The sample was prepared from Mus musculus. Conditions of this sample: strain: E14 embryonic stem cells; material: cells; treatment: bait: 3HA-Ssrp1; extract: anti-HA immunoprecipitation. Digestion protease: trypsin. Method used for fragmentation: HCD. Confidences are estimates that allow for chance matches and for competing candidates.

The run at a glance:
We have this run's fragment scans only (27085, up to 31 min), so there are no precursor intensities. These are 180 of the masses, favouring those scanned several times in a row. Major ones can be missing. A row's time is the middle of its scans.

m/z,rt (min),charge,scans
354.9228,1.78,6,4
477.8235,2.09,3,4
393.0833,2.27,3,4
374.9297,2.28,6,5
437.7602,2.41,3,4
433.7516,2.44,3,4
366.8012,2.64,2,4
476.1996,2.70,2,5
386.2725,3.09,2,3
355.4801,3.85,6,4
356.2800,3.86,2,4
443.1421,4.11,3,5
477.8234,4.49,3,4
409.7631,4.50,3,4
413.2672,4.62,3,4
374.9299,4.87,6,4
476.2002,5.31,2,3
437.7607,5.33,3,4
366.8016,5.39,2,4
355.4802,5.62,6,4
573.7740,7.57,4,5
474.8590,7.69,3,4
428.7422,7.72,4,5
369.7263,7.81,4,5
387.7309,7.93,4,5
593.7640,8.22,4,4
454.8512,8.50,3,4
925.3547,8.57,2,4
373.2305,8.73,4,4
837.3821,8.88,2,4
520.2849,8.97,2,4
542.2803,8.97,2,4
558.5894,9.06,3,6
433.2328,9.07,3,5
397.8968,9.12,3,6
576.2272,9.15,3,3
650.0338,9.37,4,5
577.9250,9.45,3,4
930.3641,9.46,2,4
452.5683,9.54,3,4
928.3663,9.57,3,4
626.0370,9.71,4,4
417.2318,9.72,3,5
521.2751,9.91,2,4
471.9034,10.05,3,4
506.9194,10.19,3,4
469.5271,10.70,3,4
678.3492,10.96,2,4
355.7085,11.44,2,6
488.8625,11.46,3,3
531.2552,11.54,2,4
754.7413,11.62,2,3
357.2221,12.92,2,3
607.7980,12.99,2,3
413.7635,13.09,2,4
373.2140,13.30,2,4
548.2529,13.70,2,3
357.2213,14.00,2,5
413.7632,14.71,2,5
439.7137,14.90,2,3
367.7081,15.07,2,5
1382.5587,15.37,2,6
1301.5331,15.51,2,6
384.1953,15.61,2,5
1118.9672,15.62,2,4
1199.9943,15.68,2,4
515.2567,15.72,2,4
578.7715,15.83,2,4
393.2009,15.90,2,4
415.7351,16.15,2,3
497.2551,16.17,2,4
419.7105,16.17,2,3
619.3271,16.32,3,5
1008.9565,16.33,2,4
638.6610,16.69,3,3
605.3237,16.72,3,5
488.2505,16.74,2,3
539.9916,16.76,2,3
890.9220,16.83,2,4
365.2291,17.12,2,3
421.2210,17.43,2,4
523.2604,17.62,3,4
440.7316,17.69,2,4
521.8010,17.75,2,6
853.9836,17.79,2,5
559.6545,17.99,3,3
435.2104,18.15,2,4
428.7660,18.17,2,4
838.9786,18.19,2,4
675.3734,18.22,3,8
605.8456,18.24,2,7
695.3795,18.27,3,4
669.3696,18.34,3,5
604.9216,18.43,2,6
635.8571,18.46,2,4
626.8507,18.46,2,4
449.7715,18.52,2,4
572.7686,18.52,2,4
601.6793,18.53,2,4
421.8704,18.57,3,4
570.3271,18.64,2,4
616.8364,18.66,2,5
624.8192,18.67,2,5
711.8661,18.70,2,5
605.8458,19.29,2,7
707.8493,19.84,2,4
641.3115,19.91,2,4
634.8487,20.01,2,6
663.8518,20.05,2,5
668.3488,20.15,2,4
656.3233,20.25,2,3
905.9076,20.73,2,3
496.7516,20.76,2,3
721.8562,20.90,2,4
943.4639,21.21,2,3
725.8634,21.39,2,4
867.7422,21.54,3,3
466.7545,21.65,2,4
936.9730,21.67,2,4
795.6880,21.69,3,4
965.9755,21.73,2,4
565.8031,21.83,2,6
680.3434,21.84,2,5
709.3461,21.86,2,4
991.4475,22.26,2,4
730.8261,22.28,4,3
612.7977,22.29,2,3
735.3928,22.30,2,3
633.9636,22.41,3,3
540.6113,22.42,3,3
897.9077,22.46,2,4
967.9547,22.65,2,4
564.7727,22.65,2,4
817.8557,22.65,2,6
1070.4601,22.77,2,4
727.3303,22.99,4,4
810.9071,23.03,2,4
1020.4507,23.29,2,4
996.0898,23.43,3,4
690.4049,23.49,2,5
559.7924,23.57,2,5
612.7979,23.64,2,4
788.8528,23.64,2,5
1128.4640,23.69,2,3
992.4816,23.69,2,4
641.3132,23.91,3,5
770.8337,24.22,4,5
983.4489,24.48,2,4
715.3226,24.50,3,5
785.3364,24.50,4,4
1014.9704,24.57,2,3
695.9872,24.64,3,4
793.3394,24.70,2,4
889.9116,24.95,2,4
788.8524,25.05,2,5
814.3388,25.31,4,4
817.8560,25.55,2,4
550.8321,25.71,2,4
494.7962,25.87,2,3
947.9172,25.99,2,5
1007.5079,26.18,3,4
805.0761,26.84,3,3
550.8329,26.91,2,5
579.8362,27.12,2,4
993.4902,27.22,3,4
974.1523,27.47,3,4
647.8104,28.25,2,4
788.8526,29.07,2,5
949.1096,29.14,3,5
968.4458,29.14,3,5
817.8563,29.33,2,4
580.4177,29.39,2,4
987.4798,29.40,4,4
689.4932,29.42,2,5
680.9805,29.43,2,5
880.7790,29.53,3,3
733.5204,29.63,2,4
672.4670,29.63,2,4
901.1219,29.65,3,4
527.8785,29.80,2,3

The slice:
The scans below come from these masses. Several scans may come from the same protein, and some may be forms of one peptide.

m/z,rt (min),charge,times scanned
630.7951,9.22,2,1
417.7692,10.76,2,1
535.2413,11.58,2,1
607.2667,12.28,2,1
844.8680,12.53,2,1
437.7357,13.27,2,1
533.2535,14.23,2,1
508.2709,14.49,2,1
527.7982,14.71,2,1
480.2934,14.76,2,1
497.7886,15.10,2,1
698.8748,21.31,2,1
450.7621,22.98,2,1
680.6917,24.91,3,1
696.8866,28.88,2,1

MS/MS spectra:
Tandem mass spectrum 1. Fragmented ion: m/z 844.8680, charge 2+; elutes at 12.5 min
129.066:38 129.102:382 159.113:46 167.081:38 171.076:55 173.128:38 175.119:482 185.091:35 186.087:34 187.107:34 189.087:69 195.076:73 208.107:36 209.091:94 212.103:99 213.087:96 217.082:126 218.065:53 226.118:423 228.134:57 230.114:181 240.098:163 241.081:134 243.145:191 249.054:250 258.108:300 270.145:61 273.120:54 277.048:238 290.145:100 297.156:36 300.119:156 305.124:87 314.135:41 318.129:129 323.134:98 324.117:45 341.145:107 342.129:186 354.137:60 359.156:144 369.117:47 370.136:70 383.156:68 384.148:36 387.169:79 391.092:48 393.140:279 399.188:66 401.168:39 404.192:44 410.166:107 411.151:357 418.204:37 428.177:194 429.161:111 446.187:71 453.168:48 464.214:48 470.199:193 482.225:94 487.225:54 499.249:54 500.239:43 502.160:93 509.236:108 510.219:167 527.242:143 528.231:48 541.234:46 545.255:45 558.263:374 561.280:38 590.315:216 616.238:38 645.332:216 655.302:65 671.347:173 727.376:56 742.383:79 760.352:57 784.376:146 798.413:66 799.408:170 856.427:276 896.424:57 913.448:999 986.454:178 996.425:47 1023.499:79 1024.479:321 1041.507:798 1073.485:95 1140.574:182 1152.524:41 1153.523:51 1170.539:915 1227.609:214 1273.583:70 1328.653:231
Peptide matches: {"DC[+58.0055]NKPSPEDNIQDR": 0.90}
Peak labels:
175.119	y1
290.145	y2
418.204	y3
645.332	y5
760.352	y6
986.454	y8
1073.485	y9
1170.539	y10
277.048	b2
391.092	b3
616.238	b5
273.120	y2-NH3
1152.524	y10-H2O
502.160	b4-NH3
249.054	a2
314.135	SPE internal
324.117	PED-H2O internal
342.129	PED internal
429.161	SPED internal
1153.523	y10-H2O isotope

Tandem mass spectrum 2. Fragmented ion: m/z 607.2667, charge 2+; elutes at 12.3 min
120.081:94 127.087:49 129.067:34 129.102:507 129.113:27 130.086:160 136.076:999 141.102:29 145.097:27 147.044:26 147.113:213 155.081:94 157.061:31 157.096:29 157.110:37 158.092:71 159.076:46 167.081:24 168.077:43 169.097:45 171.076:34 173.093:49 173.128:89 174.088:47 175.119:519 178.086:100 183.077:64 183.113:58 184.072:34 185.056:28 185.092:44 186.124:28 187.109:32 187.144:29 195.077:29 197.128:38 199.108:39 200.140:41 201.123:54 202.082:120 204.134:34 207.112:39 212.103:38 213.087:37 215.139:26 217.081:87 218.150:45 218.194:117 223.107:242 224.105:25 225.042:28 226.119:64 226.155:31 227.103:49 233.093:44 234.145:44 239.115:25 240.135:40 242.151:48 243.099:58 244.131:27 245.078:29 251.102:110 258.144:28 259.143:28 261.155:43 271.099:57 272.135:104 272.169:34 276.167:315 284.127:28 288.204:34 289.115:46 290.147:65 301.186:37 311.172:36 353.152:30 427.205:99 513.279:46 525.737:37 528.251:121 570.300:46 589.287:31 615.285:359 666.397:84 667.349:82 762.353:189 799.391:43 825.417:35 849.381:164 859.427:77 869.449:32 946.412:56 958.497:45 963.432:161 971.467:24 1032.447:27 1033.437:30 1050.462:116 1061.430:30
Peptide matches: {"YSNSFSTHDR": 0.99}
Peak labels:
175.119	y1
290.147	y2
427.205	y3
528.251	y4
615.285	y5
762.353	y6
849.381	y7
963.432	y8
1050.462	y9
525.737	y9++
251.102	b2
157.110	y1-H2O
158.092	y1-NH3
272.135	y2-H2O
946.412	y8-NH3
1032.447	y9-H2O
1033.437	y9-NH3
233.093	b2-H2O
223.107	a2
174.088	SN-CO internal
184.072	SN-H2O internal
202.082	SN internal
239.115	TH internal
289.115	SNS internal
120.081	imm. F
129.113	imm. R
136.076	imm. Y

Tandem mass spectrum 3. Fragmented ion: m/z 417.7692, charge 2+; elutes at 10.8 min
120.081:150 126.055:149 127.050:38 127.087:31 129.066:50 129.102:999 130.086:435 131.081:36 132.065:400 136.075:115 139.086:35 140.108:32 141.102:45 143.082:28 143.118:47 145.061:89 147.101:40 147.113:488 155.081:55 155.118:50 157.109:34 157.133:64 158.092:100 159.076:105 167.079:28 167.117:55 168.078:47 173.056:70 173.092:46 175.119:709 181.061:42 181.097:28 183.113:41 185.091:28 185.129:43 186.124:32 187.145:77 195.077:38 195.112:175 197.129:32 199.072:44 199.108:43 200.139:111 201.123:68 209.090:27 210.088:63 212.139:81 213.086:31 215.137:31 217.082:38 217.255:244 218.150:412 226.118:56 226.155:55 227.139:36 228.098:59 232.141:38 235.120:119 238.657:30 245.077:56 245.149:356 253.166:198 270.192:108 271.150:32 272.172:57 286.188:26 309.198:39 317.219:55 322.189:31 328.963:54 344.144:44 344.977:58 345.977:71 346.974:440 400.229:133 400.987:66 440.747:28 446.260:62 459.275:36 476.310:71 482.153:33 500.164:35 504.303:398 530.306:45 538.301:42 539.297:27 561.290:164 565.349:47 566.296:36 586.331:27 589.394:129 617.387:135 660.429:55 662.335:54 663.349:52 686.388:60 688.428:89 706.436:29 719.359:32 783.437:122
Peptide matches: {"LRPHLAK": 0.75, "anything else": 0.25}
Peak labels:
147.113	y1
218.150	y2
565.349	y5
270.192	b2
504.303	b4
617.387	b5
309.198	b5++
688.428	b6
129.102	y1-H2O
130.086	y1-NH3
200.139	y2-H2O
201.123	y2-NH3
253.166	b2-NH3
476.310	a4
589.394	a5
660.429	a6
322.189	HLA internal

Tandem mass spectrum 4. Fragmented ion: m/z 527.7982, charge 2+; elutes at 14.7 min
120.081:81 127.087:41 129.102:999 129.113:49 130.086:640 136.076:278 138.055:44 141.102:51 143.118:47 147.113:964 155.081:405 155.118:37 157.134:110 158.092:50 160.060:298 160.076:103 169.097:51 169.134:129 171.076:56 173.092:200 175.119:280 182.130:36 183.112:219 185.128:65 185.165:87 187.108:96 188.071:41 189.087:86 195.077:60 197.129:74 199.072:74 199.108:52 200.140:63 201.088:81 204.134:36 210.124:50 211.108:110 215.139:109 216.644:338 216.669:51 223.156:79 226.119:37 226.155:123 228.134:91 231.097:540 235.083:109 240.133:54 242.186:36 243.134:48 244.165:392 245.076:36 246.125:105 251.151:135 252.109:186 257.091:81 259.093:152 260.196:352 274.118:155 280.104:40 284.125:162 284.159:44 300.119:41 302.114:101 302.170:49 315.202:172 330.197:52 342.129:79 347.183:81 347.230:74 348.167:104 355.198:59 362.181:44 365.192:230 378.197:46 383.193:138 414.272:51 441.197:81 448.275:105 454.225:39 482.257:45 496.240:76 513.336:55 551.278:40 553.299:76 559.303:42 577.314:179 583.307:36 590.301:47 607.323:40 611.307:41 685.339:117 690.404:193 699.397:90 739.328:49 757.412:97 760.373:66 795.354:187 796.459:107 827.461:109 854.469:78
Peptide matches: {"INHLETSLK": 0.99}
Peak labels:
147.113	y1
260.196	y2
347.230	y3
448.275	y4
577.314	y5
690.404	y6
827.461	y7
228.134	b2
365.192	b3
607.323	b5
129.102	y1-H2O
130.086	y1-NH3
242.186	y2-H2O
330.197	y3-NH3
559.303	y5-H2O
210.124	b2-H2O
211.108	b2-NH3
347.183	b3-H2O
348.167	b3-NH3
200.140	a2
284.159	TSL-H2O internal
302.170	TSL internal

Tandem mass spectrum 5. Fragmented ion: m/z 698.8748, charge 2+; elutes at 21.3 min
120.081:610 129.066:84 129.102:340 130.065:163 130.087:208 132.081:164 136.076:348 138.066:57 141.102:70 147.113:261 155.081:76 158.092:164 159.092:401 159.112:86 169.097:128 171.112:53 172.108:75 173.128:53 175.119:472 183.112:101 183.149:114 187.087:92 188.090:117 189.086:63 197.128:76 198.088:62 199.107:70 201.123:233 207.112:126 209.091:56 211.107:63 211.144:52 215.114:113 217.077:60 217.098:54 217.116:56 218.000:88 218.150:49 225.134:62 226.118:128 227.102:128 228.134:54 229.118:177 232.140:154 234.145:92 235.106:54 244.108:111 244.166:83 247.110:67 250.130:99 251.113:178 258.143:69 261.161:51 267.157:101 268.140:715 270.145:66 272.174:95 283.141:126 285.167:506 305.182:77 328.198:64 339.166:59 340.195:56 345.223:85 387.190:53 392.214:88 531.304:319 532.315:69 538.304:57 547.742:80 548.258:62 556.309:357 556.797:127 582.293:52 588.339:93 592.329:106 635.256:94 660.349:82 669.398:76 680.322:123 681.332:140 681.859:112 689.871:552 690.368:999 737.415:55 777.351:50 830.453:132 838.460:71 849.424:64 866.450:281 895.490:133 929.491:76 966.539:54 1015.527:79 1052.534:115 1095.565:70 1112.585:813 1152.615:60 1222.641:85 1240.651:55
Peptide matches: {"QRPGQGLEWIGR": 0.99}
Peak labels:
175.119	y1
232.140	y2
345.223	y3
531.304	y4
660.349	y5
830.453	y7
1015.527	y9
1112.585	y10
556.797	y10++
285.167	b2
737.415	b7
866.450	b8
1052.534	b9
1222.641	b11
158.092	y1-NH3
215.114	y2-NH3
328.198	y3-NH3
1095.565	y10-NH3
267.157	b2-H2O
268.140	b2-NH3
849.424	b8-NH3
689.871	p-H2O++
690.368	p-NH3++
155.081	PG internal
171.112	GL internal
283.141	PGQ internal
582.293	PGQGLE internal
159.092	imm. W

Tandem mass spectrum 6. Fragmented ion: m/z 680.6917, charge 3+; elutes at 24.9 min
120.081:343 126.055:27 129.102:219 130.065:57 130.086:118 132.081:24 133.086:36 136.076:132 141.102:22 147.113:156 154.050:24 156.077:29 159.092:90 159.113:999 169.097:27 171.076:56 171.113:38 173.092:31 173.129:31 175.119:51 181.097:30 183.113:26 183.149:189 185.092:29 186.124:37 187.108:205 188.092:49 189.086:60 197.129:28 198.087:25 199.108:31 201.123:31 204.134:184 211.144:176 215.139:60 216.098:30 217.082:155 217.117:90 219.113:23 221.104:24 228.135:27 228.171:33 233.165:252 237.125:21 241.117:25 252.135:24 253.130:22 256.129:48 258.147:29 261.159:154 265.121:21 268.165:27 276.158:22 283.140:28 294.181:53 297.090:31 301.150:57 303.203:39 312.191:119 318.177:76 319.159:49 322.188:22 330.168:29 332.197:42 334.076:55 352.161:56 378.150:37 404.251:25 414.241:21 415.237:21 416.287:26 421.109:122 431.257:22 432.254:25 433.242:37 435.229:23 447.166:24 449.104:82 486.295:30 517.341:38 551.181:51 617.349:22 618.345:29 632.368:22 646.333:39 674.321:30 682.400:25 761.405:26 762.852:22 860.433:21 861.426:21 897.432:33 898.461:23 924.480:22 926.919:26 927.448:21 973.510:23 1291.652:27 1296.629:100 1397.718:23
Peptide matches: {"LFATPLTPSSTYEDLKEK": 0.99}
Peak labels:
147.113	y1
276.158	y2
404.251	y3
517.341	y4
632.368	y5
761.405	y6
924.480	y7
1296.629	y11
261.159	b2
332.197	b3
433.242	b4
129.102	y1-H2O
130.086	y1-NH3
258.147	y2-H2O
415.237	b4-H2O
233.165	a2
294.181	TPL-H2O internal
312.191	TPL internal
120.081	imm. F
136.076	imm. Y

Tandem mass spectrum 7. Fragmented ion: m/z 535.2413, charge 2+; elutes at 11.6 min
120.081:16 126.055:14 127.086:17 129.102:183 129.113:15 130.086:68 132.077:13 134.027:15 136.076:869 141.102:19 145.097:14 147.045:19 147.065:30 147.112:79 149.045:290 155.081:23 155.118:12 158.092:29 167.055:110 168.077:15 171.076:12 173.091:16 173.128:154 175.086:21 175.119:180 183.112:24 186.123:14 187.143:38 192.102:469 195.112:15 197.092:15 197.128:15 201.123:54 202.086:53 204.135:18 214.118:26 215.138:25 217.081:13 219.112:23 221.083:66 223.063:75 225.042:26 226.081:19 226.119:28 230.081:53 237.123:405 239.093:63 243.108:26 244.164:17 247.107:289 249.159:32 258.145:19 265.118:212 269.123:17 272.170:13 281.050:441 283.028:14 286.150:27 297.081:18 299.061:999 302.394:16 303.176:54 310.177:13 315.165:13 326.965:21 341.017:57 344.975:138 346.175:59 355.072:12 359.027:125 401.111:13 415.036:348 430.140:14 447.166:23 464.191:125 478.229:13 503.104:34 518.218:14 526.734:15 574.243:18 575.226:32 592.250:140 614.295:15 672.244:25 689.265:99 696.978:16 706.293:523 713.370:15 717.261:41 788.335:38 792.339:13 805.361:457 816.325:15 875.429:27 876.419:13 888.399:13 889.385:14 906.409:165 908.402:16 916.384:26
Peptide matches: {"YTVNQC[+58.0055]QR": 0.90}
Peak labels:
175.119	y1
303.176	y2
464.191	y3
592.250	y4
706.293	y5
805.361	y6
906.409	y7
265.118	b2
478.229	b4
158.092	y1-NH3
286.150	y2-NH3
447.166	y3-NH3
574.243	y4-H2O
575.226	y4-NH3
689.265	y5-NH3
788.335	y6-NH3
888.399	y7-H2O
889.385	y7-NH3
247.107	b2-H2O
346.175	b3-H2O
237.123	a2
173.128	TV-CO internal
183.112	TV-H2O internal
186.123	VN-CO internal
201.123	TV internal
214.118	VN internal
243.108	NQ internal
315.165	TVN internal
129.113	imm. R
136.076	imm. Y

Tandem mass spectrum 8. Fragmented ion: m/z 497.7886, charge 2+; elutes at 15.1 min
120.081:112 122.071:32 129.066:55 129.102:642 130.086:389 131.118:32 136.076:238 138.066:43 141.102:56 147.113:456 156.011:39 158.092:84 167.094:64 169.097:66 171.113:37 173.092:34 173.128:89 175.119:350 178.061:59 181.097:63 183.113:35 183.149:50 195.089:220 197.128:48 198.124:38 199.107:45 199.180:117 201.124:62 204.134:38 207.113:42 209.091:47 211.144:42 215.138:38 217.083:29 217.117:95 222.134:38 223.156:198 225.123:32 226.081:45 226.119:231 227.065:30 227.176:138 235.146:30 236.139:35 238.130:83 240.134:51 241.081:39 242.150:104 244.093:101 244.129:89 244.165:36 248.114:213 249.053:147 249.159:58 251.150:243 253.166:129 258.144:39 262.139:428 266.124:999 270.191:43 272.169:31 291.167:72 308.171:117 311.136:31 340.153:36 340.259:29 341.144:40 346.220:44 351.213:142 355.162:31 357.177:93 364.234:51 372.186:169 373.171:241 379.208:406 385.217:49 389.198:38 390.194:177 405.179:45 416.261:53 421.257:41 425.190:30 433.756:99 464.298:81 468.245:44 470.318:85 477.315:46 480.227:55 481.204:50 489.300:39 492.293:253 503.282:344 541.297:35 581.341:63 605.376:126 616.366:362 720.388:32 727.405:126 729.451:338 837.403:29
Peptide matches: {"AGHLILQDK": 0.99}
Peak labels:
147.113	y1
262.139	y2
390.194	y3
503.282	y4
616.366	y5
729.451	y6
433.756	y7++
129.066	b2
266.124	b3
379.208	b4
492.293	b5
605.376	b6
129.102	y1-H2O
130.086	y1-NH3
244.129	y2-H2O
372.186	y3-H2O
373.171	y3-NH3
248.114	b3-H2O
238.130	a3
351.213	a4
464.298	a5
167.094	GH-CO internal
195.089	GH internal
199.180	LI-CO internal
223.156	HL-CO internal
227.176	LI internal
242.150	LQ internal
244.093	QD internal
251.150	HL internal
308.171	GHL internal
340.259	LIL internal
357.177	LQD internal
364.234	HLI internal
421.257	GHLI internal
477.315	HLIL internal

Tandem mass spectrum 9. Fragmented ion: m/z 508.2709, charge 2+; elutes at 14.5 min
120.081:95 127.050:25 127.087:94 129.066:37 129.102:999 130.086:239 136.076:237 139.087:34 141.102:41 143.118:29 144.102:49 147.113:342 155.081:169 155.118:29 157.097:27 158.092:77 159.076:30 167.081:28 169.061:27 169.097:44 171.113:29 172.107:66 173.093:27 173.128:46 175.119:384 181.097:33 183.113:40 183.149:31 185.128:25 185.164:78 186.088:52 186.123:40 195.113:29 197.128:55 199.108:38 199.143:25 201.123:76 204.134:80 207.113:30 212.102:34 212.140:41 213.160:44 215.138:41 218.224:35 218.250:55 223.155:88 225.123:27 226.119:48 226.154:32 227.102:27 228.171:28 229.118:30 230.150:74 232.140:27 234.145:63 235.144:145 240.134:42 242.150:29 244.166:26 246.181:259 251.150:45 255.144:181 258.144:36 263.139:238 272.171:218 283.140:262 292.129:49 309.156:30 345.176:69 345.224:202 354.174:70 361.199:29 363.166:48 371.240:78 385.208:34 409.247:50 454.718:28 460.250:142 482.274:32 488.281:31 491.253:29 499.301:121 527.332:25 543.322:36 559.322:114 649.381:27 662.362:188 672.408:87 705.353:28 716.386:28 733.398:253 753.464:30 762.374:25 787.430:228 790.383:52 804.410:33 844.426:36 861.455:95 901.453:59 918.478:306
Peptide matches: {"PGQAYQVPR": 0.99}
Peak labels:
175.119	y1
272.171	y2
371.240	y3
499.301	y4
662.362	y5
733.398	y6
861.455	y7
918.478	y8
155.081	b2
283.140	b3
354.174	b4
158.092	y1-NH3
482.274	y4-NH3
844.426	y7-NH3
901.453	y8-NH3
127.087	a2
255.144	a3
363.166	QAY internal
136.076	imm. Y

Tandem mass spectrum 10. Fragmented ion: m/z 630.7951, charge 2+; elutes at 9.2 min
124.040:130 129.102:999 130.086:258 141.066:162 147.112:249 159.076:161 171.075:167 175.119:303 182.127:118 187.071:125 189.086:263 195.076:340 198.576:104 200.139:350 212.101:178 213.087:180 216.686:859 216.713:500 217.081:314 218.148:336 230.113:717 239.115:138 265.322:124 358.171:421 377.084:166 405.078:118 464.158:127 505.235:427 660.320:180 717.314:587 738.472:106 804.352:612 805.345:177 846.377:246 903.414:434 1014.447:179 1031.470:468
Peptide matches: {"TQQVSPDSNER": 0.99}
Peak labels:
175.119	y1
505.235	y4
717.314	y6
804.352	y7
903.414	y8
1031.470	y9
230.113	b2
358.171	b3
1014.447	y9-NH3
212.101	b2-H2O
213.087	b2-NH3

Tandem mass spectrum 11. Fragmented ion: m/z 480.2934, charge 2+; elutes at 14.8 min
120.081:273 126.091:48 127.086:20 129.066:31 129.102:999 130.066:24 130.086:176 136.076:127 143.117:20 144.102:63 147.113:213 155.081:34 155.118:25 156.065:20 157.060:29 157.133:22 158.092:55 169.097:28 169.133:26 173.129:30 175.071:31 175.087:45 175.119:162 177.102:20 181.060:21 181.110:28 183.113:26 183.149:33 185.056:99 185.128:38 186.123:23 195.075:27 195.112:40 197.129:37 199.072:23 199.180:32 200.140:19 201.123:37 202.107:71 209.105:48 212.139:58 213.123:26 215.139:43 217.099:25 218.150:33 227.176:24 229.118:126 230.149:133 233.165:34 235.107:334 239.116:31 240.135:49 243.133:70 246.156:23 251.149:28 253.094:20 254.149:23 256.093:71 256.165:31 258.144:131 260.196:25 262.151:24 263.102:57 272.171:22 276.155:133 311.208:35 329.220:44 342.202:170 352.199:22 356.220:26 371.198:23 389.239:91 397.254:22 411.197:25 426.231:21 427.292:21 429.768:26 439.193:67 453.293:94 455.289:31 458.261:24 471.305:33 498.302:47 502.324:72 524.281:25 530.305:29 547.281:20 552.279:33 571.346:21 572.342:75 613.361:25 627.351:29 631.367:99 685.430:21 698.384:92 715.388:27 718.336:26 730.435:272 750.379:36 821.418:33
Peptide matches: {"TKVELIEK": 0.99}
Peak labels:
147.113	y1
276.155	y2
389.239	y3
502.324	y4
631.367	y5
730.435	y6
429.768	y7++
230.149	b2
329.220	b3
458.261	b4
571.346	b5
129.102	y1-H2O
130.086	y1-NH3
258.144	y2-H2O
613.361	y5-H2O
212.139	b2-H2O
213.123	b2-NH3
311.208	b3-H2O
342.202	VEL internal
356.220	ELI internal
455.289	VELI internal

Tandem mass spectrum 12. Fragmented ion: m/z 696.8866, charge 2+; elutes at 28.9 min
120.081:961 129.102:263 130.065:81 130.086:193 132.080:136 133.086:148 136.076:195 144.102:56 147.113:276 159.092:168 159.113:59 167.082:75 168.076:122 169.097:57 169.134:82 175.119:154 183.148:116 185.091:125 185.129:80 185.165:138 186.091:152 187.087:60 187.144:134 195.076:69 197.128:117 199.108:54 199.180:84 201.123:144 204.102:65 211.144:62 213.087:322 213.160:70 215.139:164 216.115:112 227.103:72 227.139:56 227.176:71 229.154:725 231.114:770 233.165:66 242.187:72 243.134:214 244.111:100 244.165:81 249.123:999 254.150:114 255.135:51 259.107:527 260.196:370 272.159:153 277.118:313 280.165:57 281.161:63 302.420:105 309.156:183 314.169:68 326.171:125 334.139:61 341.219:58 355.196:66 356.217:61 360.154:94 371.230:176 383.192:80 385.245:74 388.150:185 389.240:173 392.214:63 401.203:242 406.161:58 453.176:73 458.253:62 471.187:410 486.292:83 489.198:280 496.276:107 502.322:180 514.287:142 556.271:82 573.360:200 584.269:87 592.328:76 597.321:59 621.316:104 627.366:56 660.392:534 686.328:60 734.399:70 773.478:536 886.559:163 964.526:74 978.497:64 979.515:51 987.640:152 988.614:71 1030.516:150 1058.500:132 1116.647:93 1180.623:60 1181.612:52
Peptide matches: {"EFETLLSALELK": 0.99}
Peak labels:
147.113	y1
260.196	y2
389.240	y3
502.322	y4
573.360	y5
660.392	y6
773.478	y7
886.559	y8
1116.647	y10
277.118	b2
406.161	b3
129.102	y1-H2O
130.086	y1-NH3
242.187	y2-H2O
371.230	y3-H2O
259.107	b2-H2O
388.150	b3-H2O
489.198	b4-H2O
249.123	a2
254.150	LSA-H2O internal
272.159	LSA internal
314.169	ALE internal
356.217	LEL internal
385.245	LLSA internal
401.203	SALE internal
120.081	imm. F

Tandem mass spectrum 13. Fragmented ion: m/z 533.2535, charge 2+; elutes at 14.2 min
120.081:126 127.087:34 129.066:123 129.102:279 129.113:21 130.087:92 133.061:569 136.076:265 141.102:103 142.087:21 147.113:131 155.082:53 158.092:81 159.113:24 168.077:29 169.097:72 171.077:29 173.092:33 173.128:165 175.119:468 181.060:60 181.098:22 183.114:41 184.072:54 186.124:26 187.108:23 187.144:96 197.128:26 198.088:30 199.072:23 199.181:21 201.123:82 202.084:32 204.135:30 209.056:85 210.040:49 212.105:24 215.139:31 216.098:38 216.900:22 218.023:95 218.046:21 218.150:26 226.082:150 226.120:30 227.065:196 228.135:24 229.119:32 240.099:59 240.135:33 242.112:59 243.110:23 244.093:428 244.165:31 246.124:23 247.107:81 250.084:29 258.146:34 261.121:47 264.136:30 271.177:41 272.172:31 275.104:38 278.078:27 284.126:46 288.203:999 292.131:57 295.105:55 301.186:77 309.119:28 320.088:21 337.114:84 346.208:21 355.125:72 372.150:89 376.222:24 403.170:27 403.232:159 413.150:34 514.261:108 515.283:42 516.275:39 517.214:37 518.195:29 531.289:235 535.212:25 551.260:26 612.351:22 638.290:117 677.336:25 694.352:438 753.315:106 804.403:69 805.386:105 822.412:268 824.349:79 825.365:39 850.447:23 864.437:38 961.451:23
Peptide matches: {"DQQYQDLR": 0.98}
Peak labels:
175.119	y1
288.203	y2
403.232	y3
531.289	y4
694.352	y5
822.412	y6
244.093	b2
372.150	b3
535.212	b4
158.092	y1-NH3
271.177	y2-NH3
514.261	y4-NH3
804.403	y6-H2O
805.386	y6-NH3
226.082	b2-H2O
227.065	b2-NH3
355.125	b3-NH3
216.098	a2
201.123	DL-CO internal
229.119	DL internal
264.136	QY-CO internal
292.131	QY internal
129.113	imm. R
136.076	imm. Y

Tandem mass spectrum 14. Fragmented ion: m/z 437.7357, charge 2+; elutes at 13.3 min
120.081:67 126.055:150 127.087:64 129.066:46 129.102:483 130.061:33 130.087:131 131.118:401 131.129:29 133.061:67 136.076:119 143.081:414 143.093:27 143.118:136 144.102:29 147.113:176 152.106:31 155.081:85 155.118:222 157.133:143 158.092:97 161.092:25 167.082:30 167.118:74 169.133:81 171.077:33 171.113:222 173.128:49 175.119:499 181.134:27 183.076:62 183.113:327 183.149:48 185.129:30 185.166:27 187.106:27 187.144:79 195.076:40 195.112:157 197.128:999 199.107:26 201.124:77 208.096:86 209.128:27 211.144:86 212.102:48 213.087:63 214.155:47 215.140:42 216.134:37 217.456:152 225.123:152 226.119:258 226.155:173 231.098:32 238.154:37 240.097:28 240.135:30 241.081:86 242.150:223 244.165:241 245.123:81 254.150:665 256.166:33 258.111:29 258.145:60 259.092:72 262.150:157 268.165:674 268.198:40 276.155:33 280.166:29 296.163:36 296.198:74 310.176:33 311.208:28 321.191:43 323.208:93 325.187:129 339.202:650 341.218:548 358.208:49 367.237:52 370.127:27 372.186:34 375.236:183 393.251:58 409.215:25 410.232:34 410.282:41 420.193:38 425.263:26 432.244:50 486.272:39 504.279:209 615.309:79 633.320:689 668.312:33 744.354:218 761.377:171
Peptide matches: {"LQEELSR": 0.99}
Peak labels:
175.119	y1
262.150	y2
375.236	y3
504.279	y4
633.320	y5
761.377	y6
242.150	b2
158.092	y1-NH3
245.123	y2-NH3
358.208	y3-NH3
486.272	y4-H2O
615.309	y5-H2O
744.354	y6-NH3
372.186	y6-H2O++
225.123	b2-NH3
214.155	a2

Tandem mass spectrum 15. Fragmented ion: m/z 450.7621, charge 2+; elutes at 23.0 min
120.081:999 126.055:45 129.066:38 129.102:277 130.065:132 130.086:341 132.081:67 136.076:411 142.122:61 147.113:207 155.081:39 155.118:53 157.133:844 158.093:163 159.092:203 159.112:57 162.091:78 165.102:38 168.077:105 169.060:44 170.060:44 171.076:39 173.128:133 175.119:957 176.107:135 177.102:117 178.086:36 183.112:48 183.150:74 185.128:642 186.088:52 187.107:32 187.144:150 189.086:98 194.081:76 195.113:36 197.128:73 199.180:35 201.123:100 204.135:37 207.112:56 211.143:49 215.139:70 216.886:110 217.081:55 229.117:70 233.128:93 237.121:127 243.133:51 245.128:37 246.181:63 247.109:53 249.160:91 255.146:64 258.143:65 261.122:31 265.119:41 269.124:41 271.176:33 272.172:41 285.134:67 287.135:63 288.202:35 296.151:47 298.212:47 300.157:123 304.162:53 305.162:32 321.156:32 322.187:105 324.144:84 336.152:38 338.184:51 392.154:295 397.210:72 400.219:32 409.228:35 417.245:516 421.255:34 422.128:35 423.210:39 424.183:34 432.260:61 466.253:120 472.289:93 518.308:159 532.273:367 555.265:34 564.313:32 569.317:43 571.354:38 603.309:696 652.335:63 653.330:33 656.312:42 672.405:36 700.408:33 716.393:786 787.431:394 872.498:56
Peptide matches: {"LALADLER": 0.99}
Peak labels:
175.119	y1
304.162	y2
417.245	y3
532.273	y4
603.309	y5
716.393	y6
787.431	y7
185.128	b2
298.212	b3
158.093	y1-NH3
287.135	y2-NH3
400.219	y3-NH3
157.133	a2
201.123	DL-CO internal
215.139	LE-CO internal
229.117	DL internal
243.133	LE internal
300.157	LAD internal

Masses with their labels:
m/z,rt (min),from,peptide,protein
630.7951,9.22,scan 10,TQQVSPDSNER,Cenpf
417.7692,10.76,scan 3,LRPHLAK (uncertain),"Nsun5, if the peptide is right"
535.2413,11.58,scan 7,YTVNQC[+58.0055]QR,Cp
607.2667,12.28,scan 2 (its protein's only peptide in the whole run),YSNSFSTHDR,Tk1 (rests on one peptide)
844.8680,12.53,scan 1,DC[+58.0055]NKPSPEDNIQDR,Cp
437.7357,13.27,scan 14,LQEELSR,Cenpf
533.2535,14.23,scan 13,DQQYQDLR,Cenpf
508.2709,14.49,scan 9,PGQAYQVPR,Nsun5
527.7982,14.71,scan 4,INHLETSLK,Cenpf
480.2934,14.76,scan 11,TKVELIEK,Cenpf
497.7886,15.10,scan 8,AGHLILQDK,Nsun5
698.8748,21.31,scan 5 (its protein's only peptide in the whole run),QRPGQGLEWIGR,Ighv1-74 (rests on one peptide)
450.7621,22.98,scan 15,LALADLER,Cenpf
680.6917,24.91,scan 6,LFATPLTPSSTYEDLKEK,Cenpf
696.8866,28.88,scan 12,EFETLLSALELK,Cenpf

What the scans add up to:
- Scans 1 and 7: 2 peptides of Ceruloplasmin (Cp, Q61147). These scans cover residues 355-368 and 708-715 of its 1061 residues.
- Scans 4, 6, 10, 11, 12, 13, 14 and 15: 8 peptides of LEK1 (Cenpf, Q155P7). These scans cover residues 148-165, 318-325, 389-395, 551-558, 587-598, 637-656 and 742-749 of its 2997 residues.
- Scans 8 and 9: 2 peptides of 28S rRNA (cytosine-C(5))-methyltransferase (Nsun5, Q8K4F6). These scans cover residues 128-136 and 205-213 of its 465 residues. Scan 3 may belong here too.